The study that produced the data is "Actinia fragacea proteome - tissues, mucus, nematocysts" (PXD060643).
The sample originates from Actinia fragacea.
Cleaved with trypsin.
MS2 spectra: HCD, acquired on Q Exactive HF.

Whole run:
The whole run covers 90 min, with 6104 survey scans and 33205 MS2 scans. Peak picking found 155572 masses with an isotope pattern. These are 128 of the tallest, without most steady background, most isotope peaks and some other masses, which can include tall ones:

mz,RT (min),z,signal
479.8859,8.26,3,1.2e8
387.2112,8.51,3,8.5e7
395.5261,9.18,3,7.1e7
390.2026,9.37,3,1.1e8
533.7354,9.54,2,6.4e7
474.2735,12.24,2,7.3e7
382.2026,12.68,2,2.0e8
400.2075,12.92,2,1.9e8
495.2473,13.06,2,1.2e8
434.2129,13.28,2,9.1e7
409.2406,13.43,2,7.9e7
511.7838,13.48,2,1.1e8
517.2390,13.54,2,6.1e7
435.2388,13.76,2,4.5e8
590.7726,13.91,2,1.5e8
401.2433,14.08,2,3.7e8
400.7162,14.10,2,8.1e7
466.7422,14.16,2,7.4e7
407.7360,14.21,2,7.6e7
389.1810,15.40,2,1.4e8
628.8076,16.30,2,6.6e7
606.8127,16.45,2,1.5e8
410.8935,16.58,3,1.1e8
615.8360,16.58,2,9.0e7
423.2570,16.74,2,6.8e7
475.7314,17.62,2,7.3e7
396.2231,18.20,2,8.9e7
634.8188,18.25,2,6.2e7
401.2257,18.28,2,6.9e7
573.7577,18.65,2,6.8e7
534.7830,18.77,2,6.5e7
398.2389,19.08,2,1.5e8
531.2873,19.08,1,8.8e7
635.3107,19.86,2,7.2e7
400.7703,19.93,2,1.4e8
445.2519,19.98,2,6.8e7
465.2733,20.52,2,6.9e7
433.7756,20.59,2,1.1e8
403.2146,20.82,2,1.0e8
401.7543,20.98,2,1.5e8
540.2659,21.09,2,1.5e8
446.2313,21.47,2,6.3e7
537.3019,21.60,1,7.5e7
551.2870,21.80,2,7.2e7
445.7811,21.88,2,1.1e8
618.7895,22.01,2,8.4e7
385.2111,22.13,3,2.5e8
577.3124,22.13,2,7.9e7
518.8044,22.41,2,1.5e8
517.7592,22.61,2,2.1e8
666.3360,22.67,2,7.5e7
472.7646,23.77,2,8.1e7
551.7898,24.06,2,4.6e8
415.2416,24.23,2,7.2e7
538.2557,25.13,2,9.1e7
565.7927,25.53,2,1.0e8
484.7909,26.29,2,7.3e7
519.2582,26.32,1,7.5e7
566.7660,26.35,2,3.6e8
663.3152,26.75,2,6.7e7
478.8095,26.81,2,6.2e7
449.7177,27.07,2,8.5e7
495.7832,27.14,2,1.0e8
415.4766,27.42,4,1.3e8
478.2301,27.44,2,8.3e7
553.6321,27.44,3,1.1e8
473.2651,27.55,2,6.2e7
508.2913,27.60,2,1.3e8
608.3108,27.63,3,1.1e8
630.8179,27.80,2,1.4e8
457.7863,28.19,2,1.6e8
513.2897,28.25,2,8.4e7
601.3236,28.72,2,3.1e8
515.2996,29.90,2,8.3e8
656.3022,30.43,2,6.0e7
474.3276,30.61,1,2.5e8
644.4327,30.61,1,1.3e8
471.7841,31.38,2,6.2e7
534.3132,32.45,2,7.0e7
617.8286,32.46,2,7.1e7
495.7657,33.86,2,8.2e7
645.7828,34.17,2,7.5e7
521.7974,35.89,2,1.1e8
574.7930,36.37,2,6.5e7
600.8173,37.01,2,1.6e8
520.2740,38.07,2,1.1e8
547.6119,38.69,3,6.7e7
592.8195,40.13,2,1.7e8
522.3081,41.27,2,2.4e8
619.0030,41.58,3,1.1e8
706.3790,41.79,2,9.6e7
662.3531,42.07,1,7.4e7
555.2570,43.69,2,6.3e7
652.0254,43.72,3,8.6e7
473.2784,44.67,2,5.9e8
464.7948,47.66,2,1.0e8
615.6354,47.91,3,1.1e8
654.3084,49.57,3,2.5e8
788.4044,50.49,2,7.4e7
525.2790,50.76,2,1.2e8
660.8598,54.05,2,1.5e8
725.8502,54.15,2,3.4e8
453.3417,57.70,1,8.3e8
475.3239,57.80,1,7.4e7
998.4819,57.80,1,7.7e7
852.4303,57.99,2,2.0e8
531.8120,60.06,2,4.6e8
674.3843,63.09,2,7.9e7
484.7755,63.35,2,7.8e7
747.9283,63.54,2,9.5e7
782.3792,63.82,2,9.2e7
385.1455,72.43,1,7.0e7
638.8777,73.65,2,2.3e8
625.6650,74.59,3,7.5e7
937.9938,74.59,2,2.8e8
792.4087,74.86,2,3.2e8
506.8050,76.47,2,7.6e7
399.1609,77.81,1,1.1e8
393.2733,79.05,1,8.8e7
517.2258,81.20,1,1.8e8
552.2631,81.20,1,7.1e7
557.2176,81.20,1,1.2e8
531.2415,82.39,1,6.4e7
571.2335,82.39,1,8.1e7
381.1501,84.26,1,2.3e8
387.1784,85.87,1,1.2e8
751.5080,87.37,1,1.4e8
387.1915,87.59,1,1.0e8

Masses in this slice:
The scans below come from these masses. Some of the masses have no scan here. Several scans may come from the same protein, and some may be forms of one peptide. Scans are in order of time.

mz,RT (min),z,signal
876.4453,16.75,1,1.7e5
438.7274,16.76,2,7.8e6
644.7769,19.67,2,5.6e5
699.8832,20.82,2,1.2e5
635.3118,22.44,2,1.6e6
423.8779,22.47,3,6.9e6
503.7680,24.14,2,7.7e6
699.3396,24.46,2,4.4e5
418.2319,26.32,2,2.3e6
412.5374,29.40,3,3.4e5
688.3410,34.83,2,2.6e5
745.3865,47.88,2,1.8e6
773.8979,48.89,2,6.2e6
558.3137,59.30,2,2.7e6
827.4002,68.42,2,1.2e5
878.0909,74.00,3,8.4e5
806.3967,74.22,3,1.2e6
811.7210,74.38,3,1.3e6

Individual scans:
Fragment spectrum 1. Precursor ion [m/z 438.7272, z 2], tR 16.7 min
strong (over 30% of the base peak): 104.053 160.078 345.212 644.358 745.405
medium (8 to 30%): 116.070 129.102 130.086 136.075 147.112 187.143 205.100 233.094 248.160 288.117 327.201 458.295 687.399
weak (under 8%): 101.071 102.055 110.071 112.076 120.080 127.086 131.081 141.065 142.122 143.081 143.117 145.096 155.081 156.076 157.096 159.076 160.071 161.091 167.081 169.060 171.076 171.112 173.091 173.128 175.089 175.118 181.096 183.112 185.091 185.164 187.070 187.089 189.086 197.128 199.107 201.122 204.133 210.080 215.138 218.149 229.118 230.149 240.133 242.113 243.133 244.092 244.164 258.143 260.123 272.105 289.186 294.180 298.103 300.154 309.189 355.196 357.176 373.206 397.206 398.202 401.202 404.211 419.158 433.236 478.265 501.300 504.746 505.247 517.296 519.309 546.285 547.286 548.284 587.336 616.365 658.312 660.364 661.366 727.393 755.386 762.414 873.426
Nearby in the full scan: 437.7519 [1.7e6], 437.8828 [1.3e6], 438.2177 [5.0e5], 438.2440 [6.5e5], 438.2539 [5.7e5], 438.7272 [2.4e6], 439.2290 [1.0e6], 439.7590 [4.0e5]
Peptide matches:
- MTGEIPTK 99%
Fragment matches:
345.212	y3
104.053	immonium M
745.405	y7
644.358	y6
129.102	y1-H2O
205.100	a2
147.112	y1
458.295	y4
130.086	y1-NH3
288.117	int. TGE
233.094	b2
327.201	y3-H2O
248.160	y2
199.107	int. PT
171.112	int. PT-CO
215.138	int. EI-CO
159.076	int. TG
102.055	immonium E
373.206	y7++
300.154	int. GEI
727.393	y7-H2O
187.070	int. GE
230.149	y2-H2O
587.336	y5
272.105	b3-H2O
401.202	int. TGEI
243.133	int. EI
131.081	int. TG-CO
181.096	int. PT-H2O
419.158	b4
397.206	int. GEIP
169.060	int. GE-H2O
141.065	int. TG-H2O

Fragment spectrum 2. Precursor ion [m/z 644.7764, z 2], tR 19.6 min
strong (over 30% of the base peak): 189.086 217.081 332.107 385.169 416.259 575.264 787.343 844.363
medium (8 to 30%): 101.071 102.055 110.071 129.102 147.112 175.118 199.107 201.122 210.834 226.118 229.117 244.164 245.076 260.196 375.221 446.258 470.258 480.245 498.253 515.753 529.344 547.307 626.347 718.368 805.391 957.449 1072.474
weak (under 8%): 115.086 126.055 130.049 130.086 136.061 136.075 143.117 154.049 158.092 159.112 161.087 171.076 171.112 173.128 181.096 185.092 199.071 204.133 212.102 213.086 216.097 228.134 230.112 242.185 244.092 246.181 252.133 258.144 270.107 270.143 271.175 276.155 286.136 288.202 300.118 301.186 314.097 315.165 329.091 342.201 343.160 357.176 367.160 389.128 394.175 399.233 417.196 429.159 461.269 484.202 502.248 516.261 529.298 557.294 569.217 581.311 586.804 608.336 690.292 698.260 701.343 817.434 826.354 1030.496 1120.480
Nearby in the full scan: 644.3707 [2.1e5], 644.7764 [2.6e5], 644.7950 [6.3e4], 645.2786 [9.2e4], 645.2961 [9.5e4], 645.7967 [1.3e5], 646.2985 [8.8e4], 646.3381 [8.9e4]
Peptide matches:
- SEDLGPDPSDEK 99%
Fragment matches:
385.169	y7-H2O++
332.107	b3
575.264	y5
844.363	y8
217.081	b2
787.343	y7
189.086	a2
129.102	y1-H2O
147.112	y1
201.122	int. DL-CO
1072.474	y10
229.117	int. DL
957.449	y9
102.055	immonium E
245.076	int. ED
429.159	int. PSDE
314.097	b3-H2O
130.086	y1-NH3
171.112	int. LG
276.155	y2
143.117	int. LG-CO
258.144	y2-H2O
367.160	int. GPDP
213.086	int. PD
826.354	y8-H2O
690.292	y6
199.071	b2-H2O
270.107	int. GPD
484.202	b5-H2O
394.175	y7++
286.136	int. DLG
300.118	int. DPS
185.092	int. PS

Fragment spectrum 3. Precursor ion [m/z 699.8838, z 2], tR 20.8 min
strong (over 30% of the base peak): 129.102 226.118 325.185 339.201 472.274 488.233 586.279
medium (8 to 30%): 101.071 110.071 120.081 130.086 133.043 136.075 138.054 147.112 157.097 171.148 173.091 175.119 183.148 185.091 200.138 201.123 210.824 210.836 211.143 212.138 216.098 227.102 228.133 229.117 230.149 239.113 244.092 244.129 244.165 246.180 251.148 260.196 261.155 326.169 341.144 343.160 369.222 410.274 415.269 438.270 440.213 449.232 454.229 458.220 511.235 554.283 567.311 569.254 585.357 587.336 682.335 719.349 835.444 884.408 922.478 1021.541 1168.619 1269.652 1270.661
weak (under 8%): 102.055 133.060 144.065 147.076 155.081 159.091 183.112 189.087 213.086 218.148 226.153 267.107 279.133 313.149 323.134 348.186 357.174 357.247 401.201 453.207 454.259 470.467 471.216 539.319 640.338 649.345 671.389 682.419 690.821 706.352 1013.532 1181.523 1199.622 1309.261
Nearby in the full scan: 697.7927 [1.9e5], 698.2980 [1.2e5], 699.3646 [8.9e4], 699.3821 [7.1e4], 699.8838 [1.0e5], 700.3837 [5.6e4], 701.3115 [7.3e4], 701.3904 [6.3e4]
Peptide matches:
- KTFVSSVTVTSNK selected as M+1 90%
Fragment matches:
129.102	y1-H2O
325.185	y6++
147.112	y1
922.478	y9
449.232	y4
261.155	y2
130.086	y1-NH3
1270.661	y12 isotope
1168.619	y11
1021.541	y10
1269.652	y12
212.138	b2-H2O
835.444	y8
244.129	y2-NH3
120.081	immonium F
230.149	b2
649.345	y6
348.186	y3

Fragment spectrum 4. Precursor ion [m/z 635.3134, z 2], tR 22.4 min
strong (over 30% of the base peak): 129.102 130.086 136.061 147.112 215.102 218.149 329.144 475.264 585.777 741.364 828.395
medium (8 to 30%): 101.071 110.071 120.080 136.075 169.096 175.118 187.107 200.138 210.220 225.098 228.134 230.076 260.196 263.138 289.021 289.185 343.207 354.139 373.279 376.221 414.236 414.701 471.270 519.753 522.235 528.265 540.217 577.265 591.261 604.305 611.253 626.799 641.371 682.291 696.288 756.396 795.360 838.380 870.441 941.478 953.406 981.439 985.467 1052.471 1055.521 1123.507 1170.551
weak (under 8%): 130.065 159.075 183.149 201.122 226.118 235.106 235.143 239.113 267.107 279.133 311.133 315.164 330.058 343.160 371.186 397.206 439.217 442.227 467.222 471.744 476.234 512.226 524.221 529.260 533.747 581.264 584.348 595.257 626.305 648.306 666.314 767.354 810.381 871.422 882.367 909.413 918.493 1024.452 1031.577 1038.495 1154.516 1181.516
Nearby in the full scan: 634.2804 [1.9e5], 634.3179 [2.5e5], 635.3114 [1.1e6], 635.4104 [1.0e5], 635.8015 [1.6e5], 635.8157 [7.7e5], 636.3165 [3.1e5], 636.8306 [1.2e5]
Peptide matches:
- VDNLSHEWAAK 99%
Fragment matches:
828.395	y7
147.112	y1
329.144	b3
129.102	y1-H2O
215.102	b2
741.364	y6
218.149	y2
130.086	y1-NH3
585.777	y10++
475.264	y4
200.138	y2-H2O
528.265	y9++
187.107	a2
289.185	y3
795.360	b7
230.076	int. DN
604.305	y5
1055.521	y9
941.478	y8
1052.471	b9
981.439	b8
110.071	immonium H
1170.551	y10
1123.507	b10
354.139	int. SHE
414.701	y7++
540.217	int. SHEW
577.265	y10-NH3++
414.236	a4
519.753	y9-NH3++
225.098	int. SH
626.799	p-NH3++
228.134	int. NL
201.122	y2-NH3
371.186	y6++
626.305	p-H2O++
810.381	y7-H2O
666.314	b6
239.113	int. HE-CO
648.306	b6-H2O
524.221	int. HEWA
1038.495	y9-NH3
442.227	b4
343.160	int. DNL
467.222	int. LSHE
529.260	b5
267.107	int. HE
315.164	int. NLS
311.133	b3-H2O

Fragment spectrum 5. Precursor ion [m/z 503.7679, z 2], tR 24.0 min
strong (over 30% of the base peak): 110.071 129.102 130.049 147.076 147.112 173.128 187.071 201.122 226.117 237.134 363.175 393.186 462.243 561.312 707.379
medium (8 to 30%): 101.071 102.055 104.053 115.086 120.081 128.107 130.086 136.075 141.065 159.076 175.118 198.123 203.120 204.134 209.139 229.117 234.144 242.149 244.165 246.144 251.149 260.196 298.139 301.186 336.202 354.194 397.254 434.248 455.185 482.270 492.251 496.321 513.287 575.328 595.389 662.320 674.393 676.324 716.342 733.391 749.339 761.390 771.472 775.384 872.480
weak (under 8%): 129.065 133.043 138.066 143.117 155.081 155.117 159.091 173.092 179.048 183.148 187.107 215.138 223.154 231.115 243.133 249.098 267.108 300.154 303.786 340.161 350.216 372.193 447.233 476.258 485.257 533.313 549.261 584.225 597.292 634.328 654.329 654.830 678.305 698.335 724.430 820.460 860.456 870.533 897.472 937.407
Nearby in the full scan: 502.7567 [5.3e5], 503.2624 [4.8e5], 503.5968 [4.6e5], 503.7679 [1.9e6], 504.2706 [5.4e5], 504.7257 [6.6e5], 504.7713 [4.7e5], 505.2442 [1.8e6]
Peptide matches:
- ADLPQHVVQ 98%
Fragment matches:
147.076	y1
110.071	immonium H
462.243	int. PQHV
707.379	y6
130.049	y1-NH3
561.312	int. PQHVV
363.175	int. PQH
187.071	b2
159.076	a2
482.270	y4
761.390	b7
354.194	y6++
246.144	y2
101.071	immonium Q
336.202	int. HVV
662.320	b6
733.391	a7
229.117	y2-NH3
820.460	y7
129.065	y1-H2O
476.258	int. LPQH
300.154	b3
860.456	b8
634.328	a6
372.193	b7-H2O++

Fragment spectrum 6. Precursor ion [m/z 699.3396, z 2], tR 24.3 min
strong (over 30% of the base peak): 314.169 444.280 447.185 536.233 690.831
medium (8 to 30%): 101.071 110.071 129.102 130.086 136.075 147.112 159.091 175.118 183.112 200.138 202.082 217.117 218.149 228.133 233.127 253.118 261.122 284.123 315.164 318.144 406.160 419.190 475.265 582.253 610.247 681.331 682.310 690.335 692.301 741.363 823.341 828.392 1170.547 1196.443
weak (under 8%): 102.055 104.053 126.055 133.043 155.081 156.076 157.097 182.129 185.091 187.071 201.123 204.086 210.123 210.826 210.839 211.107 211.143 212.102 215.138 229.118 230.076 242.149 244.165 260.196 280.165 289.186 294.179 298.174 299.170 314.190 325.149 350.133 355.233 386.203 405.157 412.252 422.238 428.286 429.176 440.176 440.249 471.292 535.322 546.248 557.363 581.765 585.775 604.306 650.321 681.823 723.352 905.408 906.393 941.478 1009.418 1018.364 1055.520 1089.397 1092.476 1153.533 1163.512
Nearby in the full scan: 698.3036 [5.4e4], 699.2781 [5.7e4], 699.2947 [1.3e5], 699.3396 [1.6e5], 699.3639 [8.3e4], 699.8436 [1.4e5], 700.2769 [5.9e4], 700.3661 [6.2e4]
Against scan 4, this peptide measures about 128.05 Da heavier. Shared peaks include scan 4's y4, y5, y6, y7, y8, y9, y10 and y10++.
Peptide matches:
- QVDNLSHEWAAK 99%
Fragment matches:
690.831	p-NH3++
200.138	a2
147.112	y1
129.102	y1-H2O
690.335	p-H2O++
828.392	y7
1170.547	y10
582.253	b10-NH3++
130.086	y1-NH3
315.164	a3
159.091	immonium W
110.071	immonium H
218.149	y2
101.071	a1
475.265	y4
228.133	b2
741.363	y6
289.186	y3
440.176	b4-NH3
1163.512	b10-NH3
906.393	b8-NH3
604.306	y5
325.149	b3-H2O
941.478	y8
1055.520	y9
201.123	y2-NH3
585.775	y10++
581.765	b10-H2O++
905.408	b8-H2O
102.055	immonium E
1092.476	b9-NH3
211.107	b2-NH3
210.123	b2-H2O
546.248	b9-H2O++
723.352	y6-H2O

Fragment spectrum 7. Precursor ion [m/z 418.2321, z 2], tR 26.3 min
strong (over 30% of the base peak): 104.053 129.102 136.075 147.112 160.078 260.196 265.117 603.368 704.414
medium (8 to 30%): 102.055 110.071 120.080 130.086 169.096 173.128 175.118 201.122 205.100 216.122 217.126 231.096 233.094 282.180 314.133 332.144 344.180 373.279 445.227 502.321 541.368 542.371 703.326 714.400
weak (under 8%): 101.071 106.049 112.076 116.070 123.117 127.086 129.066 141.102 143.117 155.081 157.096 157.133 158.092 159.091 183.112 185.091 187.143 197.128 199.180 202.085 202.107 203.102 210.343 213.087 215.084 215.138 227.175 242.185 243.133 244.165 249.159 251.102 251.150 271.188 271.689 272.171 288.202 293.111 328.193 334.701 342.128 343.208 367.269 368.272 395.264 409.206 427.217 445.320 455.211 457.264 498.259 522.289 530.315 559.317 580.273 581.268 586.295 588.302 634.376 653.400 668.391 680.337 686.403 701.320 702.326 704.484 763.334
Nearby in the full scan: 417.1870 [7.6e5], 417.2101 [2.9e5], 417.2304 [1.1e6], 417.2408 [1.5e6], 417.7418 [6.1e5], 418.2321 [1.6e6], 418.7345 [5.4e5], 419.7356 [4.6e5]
Peptide matches:
- MTTELLK 99%
Fragment matches:
104.053	immonium M
704.414	y6
603.368	y5
147.112	y1
260.196	y2
129.102	y1-H2O
205.100	a2
373.279	y3
130.086	y1-NH3
445.227	int. TTEL
344.180	int. TEL
332.144	int. TTE
502.321	y4
233.094	b2
314.133	int. TTE-H2O
102.055	immonium E
686.403	y6-H2O
242.185	y2-H2O
457.264	int. TELL
215.084	b2-H2O

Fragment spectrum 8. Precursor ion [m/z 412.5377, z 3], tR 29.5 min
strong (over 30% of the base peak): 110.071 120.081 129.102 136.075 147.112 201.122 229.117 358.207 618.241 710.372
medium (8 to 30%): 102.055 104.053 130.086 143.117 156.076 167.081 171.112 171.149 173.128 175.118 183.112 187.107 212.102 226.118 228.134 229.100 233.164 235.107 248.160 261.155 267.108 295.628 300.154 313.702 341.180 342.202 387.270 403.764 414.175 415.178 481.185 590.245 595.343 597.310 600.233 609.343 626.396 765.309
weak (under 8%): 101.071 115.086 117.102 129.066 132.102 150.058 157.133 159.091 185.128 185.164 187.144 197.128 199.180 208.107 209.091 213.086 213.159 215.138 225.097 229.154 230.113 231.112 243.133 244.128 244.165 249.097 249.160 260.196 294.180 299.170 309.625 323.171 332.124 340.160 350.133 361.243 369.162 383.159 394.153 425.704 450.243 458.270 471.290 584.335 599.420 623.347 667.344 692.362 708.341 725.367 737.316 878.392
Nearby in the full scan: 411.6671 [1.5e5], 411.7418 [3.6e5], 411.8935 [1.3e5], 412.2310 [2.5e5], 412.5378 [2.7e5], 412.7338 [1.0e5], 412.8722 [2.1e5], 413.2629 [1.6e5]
Peptide matches:
- C(+39.99)IHSHFIPNK 70%
- something else 30%
Fragment matches:
120.081	immonium F
129.102	y1-H2O
110.071	immonium H
358.207	y3
147.112	y1
618.241	b5
130.086	y1-NH3
765.309	b6
229.100	a2
261.155	y2
600.233	b5-H2O
590.245	a5
481.185	b4
341.180	y3-NH3
309.625	b5++
737.316	a6
244.128	y2-NH3
878.392	b7
394.153	b3
383.159	b6++
471.290	y4

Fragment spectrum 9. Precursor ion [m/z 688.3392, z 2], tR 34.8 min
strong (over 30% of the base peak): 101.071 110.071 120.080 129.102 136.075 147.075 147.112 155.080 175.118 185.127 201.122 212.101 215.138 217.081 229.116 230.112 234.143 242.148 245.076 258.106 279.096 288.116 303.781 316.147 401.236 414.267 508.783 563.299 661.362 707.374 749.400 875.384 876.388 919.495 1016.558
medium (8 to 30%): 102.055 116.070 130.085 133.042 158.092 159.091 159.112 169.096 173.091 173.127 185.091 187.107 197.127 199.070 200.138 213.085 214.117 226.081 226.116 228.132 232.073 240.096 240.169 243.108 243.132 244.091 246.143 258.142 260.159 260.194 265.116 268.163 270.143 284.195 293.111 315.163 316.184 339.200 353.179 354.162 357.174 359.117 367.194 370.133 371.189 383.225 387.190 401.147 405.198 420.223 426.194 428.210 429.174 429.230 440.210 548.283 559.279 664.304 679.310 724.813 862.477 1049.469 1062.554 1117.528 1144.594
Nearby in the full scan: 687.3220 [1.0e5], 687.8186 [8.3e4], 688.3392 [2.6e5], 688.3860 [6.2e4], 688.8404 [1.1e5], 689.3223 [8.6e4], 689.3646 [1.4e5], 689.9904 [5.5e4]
Peptide matches:
- DENPGISVTEVSK selected as M+1 99%
Fragment matches:
1016.558	y10
129.102	y1-H2O
245.076	b2
749.400	y7
217.081	a2
147.112	y1
508.783	y10++
316.147	int. EVS
401.236	int. ISVT
919.495	y9
234.143	y2
563.299	y5
102.055	immonium E
130.085	y1-NH3
268.163	int. PGI
316.184	y3-NH3
359.117	b3
862.477	y8
429.230	int. VTEV
258.142	int. GIS

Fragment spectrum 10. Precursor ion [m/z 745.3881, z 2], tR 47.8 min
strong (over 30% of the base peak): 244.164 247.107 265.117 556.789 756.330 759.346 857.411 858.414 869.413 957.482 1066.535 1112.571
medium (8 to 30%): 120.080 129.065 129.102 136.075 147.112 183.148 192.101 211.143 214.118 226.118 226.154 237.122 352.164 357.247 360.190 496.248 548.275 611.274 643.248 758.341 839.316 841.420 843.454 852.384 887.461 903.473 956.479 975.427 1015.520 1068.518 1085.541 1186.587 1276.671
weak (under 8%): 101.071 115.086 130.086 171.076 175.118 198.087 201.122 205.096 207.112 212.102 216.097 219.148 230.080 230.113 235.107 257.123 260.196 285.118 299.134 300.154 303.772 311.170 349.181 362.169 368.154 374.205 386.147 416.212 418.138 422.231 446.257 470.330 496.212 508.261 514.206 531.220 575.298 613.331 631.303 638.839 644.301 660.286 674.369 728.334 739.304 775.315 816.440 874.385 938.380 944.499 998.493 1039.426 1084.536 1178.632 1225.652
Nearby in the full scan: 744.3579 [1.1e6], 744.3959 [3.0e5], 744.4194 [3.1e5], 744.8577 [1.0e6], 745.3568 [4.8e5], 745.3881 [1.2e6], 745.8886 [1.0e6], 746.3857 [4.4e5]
Peptide matches:
- YTIPQC(+57.02)QELLPK 99%
Fragment matches:
1112.571	y9
556.789	y9++
244.164	y2
247.107	b2-H2O
265.117	b2
756.330	int. PQC(+57.02)QEL
237.122	a2
887.461	y7
643.248	int. PQC(+57.02)QE
360.190	b3-H2O
129.102	y1-H2O
136.075	immonium Y
226.154	y2-H2O
147.112	y1
1015.520	y8
548.275	y9-NH3++
357.247	y3
514.206	int. PQC(+57.02)Q
386.147	int. PQC(+57.02)
531.220	int. C(+57.02)QEL
470.330	y4
101.071	immonium Q
613.331	y10++
1225.652	y10
998.493	y8-NH3
418.138	int. C(+57.02)QE
508.261	y8++
130.086	y1-NH3

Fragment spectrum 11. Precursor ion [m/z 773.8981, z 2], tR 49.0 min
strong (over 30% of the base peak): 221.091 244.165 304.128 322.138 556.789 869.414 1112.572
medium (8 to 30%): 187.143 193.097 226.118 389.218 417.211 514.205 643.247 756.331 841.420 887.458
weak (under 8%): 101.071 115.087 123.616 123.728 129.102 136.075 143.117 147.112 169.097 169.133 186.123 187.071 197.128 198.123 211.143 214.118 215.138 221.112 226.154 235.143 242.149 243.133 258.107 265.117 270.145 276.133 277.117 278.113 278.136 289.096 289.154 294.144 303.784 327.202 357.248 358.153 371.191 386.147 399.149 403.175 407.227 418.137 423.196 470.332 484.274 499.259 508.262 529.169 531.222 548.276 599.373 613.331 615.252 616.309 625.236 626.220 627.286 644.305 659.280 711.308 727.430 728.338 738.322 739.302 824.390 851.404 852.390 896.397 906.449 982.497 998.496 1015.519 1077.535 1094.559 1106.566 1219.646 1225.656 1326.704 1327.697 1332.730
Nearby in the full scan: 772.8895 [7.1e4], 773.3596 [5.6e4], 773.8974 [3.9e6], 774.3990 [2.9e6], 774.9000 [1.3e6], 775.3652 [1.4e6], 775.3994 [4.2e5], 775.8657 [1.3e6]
Compared with scan 10, this peptide measures about 57.02 Da heavier. The peaks in common include that scan's y4, y7, y8, y8++, y9, y9++, y10 and y10++. Moved by the same mass: scan 10's b2 to 322.138 (b3 here).
Peptide matches:
- GYTIPQC(+57.02)QELLPK 99%
Fragment matches:
1112.572	y9
304.128	b3-H2O
322.138	b3
556.789	y9++
244.165	y2
221.091	b2
756.331	int. PQC(+57.02)QEL
643.247	int. PQC(+57.02)QE
193.097	a2
417.211	b4-H2O
226.118	int. PQ
187.143	int. TI-CO
514.205	int. PQC(+57.02)Q
887.458	y7
386.147	int. PQC(+57.02)
531.222	int. C(+57.02)QEL
357.248	y3
226.154	y2-H2O
136.075	immonium Y
1015.519	y8
548.276	y9-NH3++
613.331	y10++
470.332	y4
147.112	y1
1225.656	y10
418.137	int. C(+57.02)QE
129.102	y1-H2O
294.144	a3
727.430	y6
599.373	y5
215.138	int. TI
371.191	int. QEL
198.123	int. PQ-CO
101.071	immonium Q
499.259	y8-H2O++
998.496	y8-NH3
197.128	int. TI-H2O
289.096	int. QC(+57.02)
484.274	int. QELL
258.107	int. QE
508.262	y8++
265.117	int. YT
1094.559	y9-H2O
1327.697	y11 isotope
211.143	int. IP
243.133	int. EL
1326.704	y11

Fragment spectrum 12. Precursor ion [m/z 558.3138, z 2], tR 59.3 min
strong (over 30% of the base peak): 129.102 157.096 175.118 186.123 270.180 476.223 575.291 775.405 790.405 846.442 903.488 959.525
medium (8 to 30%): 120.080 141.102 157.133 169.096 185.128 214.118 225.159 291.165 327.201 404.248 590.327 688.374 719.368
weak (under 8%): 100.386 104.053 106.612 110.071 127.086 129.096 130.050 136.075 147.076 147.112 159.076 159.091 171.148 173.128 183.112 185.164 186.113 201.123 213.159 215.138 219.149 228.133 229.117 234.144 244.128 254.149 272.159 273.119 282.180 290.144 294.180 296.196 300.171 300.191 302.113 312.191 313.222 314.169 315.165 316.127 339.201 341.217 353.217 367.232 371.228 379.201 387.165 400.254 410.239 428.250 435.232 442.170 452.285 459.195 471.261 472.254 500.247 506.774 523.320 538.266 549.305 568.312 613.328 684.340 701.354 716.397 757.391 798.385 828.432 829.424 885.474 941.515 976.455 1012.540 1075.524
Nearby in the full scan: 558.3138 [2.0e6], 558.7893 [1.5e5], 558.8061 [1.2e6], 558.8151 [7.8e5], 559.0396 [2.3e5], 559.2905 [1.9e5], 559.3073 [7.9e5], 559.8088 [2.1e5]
Peptide matches:
- GVLASLVWDR 99%
Fragment matches:
775.405	y6
846.442	y7
129.102	a2
575.291	y4
270.180	b3
959.525	y8
157.096	b2
175.118	y1
476.223	y3
688.374	y5
185.128	int. LA
157.133	int. LA-CO
272.159	int. LAS
459.195	y3-NH3
159.091	immonium W
341.217	b4
201.123	int. SL
254.149	int. LAS-H2O
828.432	y7-H2O
290.144	y2
185.164	int. VL-CO
549.305	p-H2O++
173.128	int. SL-CO
313.222	a4
523.320	b6-H2O
757.391	y6-H2O
371.228	int. VLAS
471.261	y8-H2O++
379.201	y6-H2O++
400.254	a5
273.119	y2-NH3
183.112	int. SL-H2O
213.159	int. VL
300.191	int. SLV
428.250	b5
410.239	b5-H2O
159.076	int. AS
282.180	int. SLV-H2O
302.113	int. WD

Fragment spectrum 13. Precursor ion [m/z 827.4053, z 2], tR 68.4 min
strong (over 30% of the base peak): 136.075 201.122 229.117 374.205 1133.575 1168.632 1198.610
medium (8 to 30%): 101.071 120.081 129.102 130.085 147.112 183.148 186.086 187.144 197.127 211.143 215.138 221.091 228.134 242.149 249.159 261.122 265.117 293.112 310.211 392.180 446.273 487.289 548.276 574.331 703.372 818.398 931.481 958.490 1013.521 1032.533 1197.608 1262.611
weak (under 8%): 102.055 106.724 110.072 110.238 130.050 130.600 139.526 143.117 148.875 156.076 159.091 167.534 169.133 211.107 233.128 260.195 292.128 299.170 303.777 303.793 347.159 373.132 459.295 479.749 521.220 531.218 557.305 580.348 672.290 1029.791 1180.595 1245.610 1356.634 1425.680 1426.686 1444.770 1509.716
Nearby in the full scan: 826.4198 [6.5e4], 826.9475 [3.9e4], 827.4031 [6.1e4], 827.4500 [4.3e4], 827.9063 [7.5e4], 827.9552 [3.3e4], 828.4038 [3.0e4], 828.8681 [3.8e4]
Peptide matches:
- DLYETTLDEQWLK 99%
Fragment matches:
136.075	immonium Y
201.122	a2
1133.575	y9
229.117	b2
1032.533	y8
293.112	int. YE
818.398	y6
931.481	y7
1262.611	y10
215.138	int. TL
147.112	y1
265.117	int. YE-CO
703.372	y5
446.273	y3
392.180	b3
197.127	int. TL-H2O
574.331	y4
129.102	y1-H2O
187.144	int. TL-CO
101.071	immonium Q
130.085	y1-NH3
260.195	y2
557.305	y4-NH3
1426.686	y11 isotope
1425.680	y11
373.132	int. DEQ
102.055	immonium E
159.091	immonium W
521.220	b4
211.107	b2-H2O

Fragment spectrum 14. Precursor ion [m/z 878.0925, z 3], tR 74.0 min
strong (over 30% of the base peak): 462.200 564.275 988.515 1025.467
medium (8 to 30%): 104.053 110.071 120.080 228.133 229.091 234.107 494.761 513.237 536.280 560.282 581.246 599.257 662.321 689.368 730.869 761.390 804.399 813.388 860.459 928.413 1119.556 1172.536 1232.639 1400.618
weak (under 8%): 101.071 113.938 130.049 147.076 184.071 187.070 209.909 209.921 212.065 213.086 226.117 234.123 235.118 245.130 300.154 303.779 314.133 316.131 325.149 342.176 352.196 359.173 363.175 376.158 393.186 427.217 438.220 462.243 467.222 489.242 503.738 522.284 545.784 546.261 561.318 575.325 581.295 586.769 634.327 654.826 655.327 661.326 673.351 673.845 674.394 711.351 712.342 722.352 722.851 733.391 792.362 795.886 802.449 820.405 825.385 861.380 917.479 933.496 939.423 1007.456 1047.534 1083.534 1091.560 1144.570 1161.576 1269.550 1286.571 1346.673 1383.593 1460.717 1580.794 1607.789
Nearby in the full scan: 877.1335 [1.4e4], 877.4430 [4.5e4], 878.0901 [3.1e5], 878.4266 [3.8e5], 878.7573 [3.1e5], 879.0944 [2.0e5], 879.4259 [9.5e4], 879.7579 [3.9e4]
Against scan 5, the neutral mass is about 1625.73 Da heavier. The peaks in common include that scan's b2, b3, b6, b7, b8 and y1.
Peptide matches:
- ADLPQHVVQMLNNFPDTLHPMSQ 99%
Fragment matches:
1025.467	y9
564.275	int. PDTLH
988.515	b9
462.200	y4
1119.556	b10
860.459	b8
761.390	b7
494.761	b9++
513.237	y9++
120.080	immonium F
599.257	y5
104.053	immonium M
1232.639	b11
110.071	immonium H
560.282	b10++
229.091	int. NN
234.107	y2
1172.536	y10
1400.618	y12
813.388	y7
581.246	y5-H2O
804.399	b14++
928.413	y8
689.368	int. PQHVVQ
228.133	int. VQ
730.869	b13++
662.321	b6
147.076	y1
376.158	int. NNF
1607.789	b14
101.071	immonium Q
226.117	int. PQ
1286.571	y11
462.243	int. PQHV
1007.456	y9-H2O
1383.593	y12-NH3
1346.673	b12
795.886	b14-NH3++
235.118	int. HP
1460.717	b13
712.342	y6
314.133	int. PDT
673.845	b12++
187.070	b2
130.049	y1-NH3
363.175	int. PQH
467.222	int. DTLH
1091.560	a10
342.176	int. LNN
316.131	int. PMS
359.173	int. VQM
300.154	b3
634.327	a6
427.217	int. PDTL
733.391	a7
586.769	y10++
722.851	b13-NH3++ isotope
352.196	int. TLH
213.086	int. PD
1269.550	y11-NH3
722.352	b13-NH3++
245.130	int. ML
661.326	int. PDTLHP
489.242	int. LNNF

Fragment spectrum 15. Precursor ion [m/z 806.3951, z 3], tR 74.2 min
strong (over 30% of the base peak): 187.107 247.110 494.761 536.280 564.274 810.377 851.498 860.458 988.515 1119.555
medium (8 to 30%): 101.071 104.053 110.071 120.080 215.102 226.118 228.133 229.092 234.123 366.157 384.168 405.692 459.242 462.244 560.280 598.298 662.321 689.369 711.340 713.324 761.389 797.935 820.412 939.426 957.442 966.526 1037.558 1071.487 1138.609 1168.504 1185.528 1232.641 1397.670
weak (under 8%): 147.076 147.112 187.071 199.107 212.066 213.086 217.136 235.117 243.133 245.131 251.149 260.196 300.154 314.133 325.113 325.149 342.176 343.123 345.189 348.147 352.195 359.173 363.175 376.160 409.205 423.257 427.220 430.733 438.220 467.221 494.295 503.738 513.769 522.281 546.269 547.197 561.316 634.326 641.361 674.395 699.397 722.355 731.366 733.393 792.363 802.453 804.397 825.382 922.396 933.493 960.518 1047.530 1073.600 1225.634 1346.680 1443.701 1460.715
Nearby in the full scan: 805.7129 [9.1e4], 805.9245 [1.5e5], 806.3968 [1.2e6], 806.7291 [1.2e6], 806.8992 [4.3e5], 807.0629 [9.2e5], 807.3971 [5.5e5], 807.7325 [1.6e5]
Relative to scan 14, the neutral mass is about 215.09 Da lighter. Shared peaks include that scan's b9, b9++, b10, b10++, b11, b12, b13 and b14++. Moved by the same mass: scan 14's y4 to 247.110 (y2 here), y5 to 384.168 (y3 here), y7 to 598.298 (y5 here), y8 to 713.324 (y6 here), y9 to 810.377 (y7 here).
Peptide matches:
- ADLPQHVVQMLNNFPDTLHPM 99%
Fragment matches:
810.377	y7
564.274	int. PDTLH
988.515	b9
1119.555	b10
247.110	y2
860.458	b8
494.761	b9++
761.389	b7
384.168	y3
110.071	immonium H
104.053	immonium M
120.080	immonium F
405.692	y7++
1185.528	y10
560.280	b10++
689.369	int. PQHVVQ
228.133	int. VQ
229.092	int. NN
366.157	y3-H2O
957.442	y8
1232.641	b11
662.321	b6
598.298	y5
226.118	int. PQ
713.324	y6
1071.487	y9
939.426	y8-H2O
462.244	int. PQHV
1168.504	y10-NH3
101.071	immonium Q
352.195	int. TLH
733.393	a7
314.133	int. PDT
187.071	b2
427.220	int. PDTL
235.117	int. HP
634.326	a6
363.175	int. PQH
960.518	a9
376.160	int. NNF
300.154	b3
251.149	int. LH
217.136	int. ML-CO
804.397	b14++
722.355	b13-NH3++
213.086	int. PD
467.221	int. DTLH
342.176	int. LNN
359.173	int. VQM
1460.715	b13
1346.680	b12
245.131	int. ML
430.733	b8++
1443.701	b13-NH3
792.363	y7-H2O

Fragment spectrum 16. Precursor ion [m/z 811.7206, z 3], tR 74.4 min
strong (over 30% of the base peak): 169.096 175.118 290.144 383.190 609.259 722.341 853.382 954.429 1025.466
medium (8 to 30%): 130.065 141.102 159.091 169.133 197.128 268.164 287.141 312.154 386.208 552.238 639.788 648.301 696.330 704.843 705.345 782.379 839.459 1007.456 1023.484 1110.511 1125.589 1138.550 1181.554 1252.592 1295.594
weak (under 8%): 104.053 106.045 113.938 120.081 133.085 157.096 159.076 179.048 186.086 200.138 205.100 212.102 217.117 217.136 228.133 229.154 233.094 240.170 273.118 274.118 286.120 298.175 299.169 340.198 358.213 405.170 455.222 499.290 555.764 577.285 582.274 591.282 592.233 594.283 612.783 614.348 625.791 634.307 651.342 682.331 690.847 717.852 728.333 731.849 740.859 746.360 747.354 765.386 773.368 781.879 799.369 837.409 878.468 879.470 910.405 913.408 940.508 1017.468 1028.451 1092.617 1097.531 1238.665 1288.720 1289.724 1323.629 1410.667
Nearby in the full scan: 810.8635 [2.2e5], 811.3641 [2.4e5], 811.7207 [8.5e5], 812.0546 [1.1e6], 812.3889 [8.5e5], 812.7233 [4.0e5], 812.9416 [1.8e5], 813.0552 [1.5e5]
Peptide matches:
- APVDPNKDWSANLATMLGFDDR 99%
Fragment matches:
954.429	y8
609.259	y5
1025.466	y9
722.341	y6
290.144	y2
383.190	b4
853.382	y7
169.096	b2
175.118	y1
312.154	int. PVD
159.091	immonium W
141.102	a2
648.301	b12++
268.164	b3
1138.550	y10
1295.594	b12
1252.592	y11
639.788	b12-NH3++
169.133	int. PV-CO
1181.554	b11
705.345	b13++ isotope
1007.456	y9-H2O
704.843	b13++
552.238	y4
197.128	int. PV
782.379	b15-H2O++ isotope
1110.511	b10
696.330	b13-NH3++
1023.484	b9
200.138	int. NL-CO
228.133	int. NL
837.409	b8
273.118	y2-NH3
186.086	int. AN
405.170	y3
781.879	b15-H2O++
591.282	b11++
594.283	b6
582.274	b11-H2O++
205.100	int. TM-CO
340.198	int. PNK
455.222	int. DPNK
299.169	int. ANL
555.764	b10++
1323.629	y12
728.333	int. PNKDWS
233.094	int. TM
731.849	b14-NH3++
1410.667	y13
212.102	int. PN
120.081	immonium F
104.053	immonium M
1017.468	y18-NH3++
240.170	a3
651.342	int. PVDPNK
274.118	int. WS
159.076	int. SA
592.233	y5-NH3

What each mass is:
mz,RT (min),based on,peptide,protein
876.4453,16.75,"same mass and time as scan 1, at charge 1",MTGEIPTK,Citrate synthase (A0A6P8HZ75)
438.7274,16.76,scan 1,MTGEIPTK,Citrate synthase (A0A6P8HZ75)
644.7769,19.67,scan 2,SEDLGPDPSDEK,Citrate synthase (A0A6P8HZ75)
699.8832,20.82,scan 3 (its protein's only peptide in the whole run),KTFVSSVTVTSNK selected as M+1,Uncharacterized protein LOC116303040 (A0A6P8INE8) (rests on one peptide)
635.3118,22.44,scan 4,VDNLSHEWAAK,Citrate synthase (A0A6P8HZ75)
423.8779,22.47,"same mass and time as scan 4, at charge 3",VDNLSHEWAAK,Citrate synthase (A0A6P8HZ75)
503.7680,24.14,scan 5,ADLPQHVVQ,Citrate synthase (A0A6P8HZ75)
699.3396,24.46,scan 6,QVDNLSHEWAAK,Citrate synthase (A0A6P8HZ75)
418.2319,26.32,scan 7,MTTELLK,Citrate synthase (A0A6P8HZ75)
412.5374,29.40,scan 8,C(+39.99)IHSHFIPNK (uncertain),"Spermatogenesis-associated protein 20-like (A0A6P8IKZ6), if the peptide is right"
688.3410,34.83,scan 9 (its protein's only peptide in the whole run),DENPGISVTEVSK selected as M+1,FACT complex subunit SSRP1 (A0A6P8HQF6) (rests on one peptide)
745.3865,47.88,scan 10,YTIPQC(+57.02)QELLPK,Citrate synthase (A0A6P8HZ75)
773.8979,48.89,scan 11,GYTIPQC(+57.02)QELLPK,Citrate synthase (A0A6P8HZ75)
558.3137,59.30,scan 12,GVLASLVWDR,Citrate synthase (A0A6P8HZ75)
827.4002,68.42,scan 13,DLYETTLDEQWLK,Spermatogenesis-associated protein 20-like (A0A6P8IKZ6)
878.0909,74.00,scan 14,ADLPQHVVQMLNNFPDTLHPMSQ,Citrate synthase (A0A6P8HZ75)
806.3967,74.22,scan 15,ADLPQHVVQMLNNFPDTLHPM,Citrate synthase (A0A6P8HZ75)
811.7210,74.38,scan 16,APVDPNKDWSANLATMLGFDDR,Citrate synthase (A0A6P8HZ75)

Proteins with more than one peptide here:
- Scans 1, 2, 4, 5, 6, 7, 10, 11, 12, 14, 15 and 16: 12 peptides of Citrate synthase (LOC116294454, A0A6P8HZ75, Actinia tenebrosa). These scans cover residues 103-115, 132-139, 141-175, 235-256, 323-334, 438-447 and 459-465 of its 470 residues.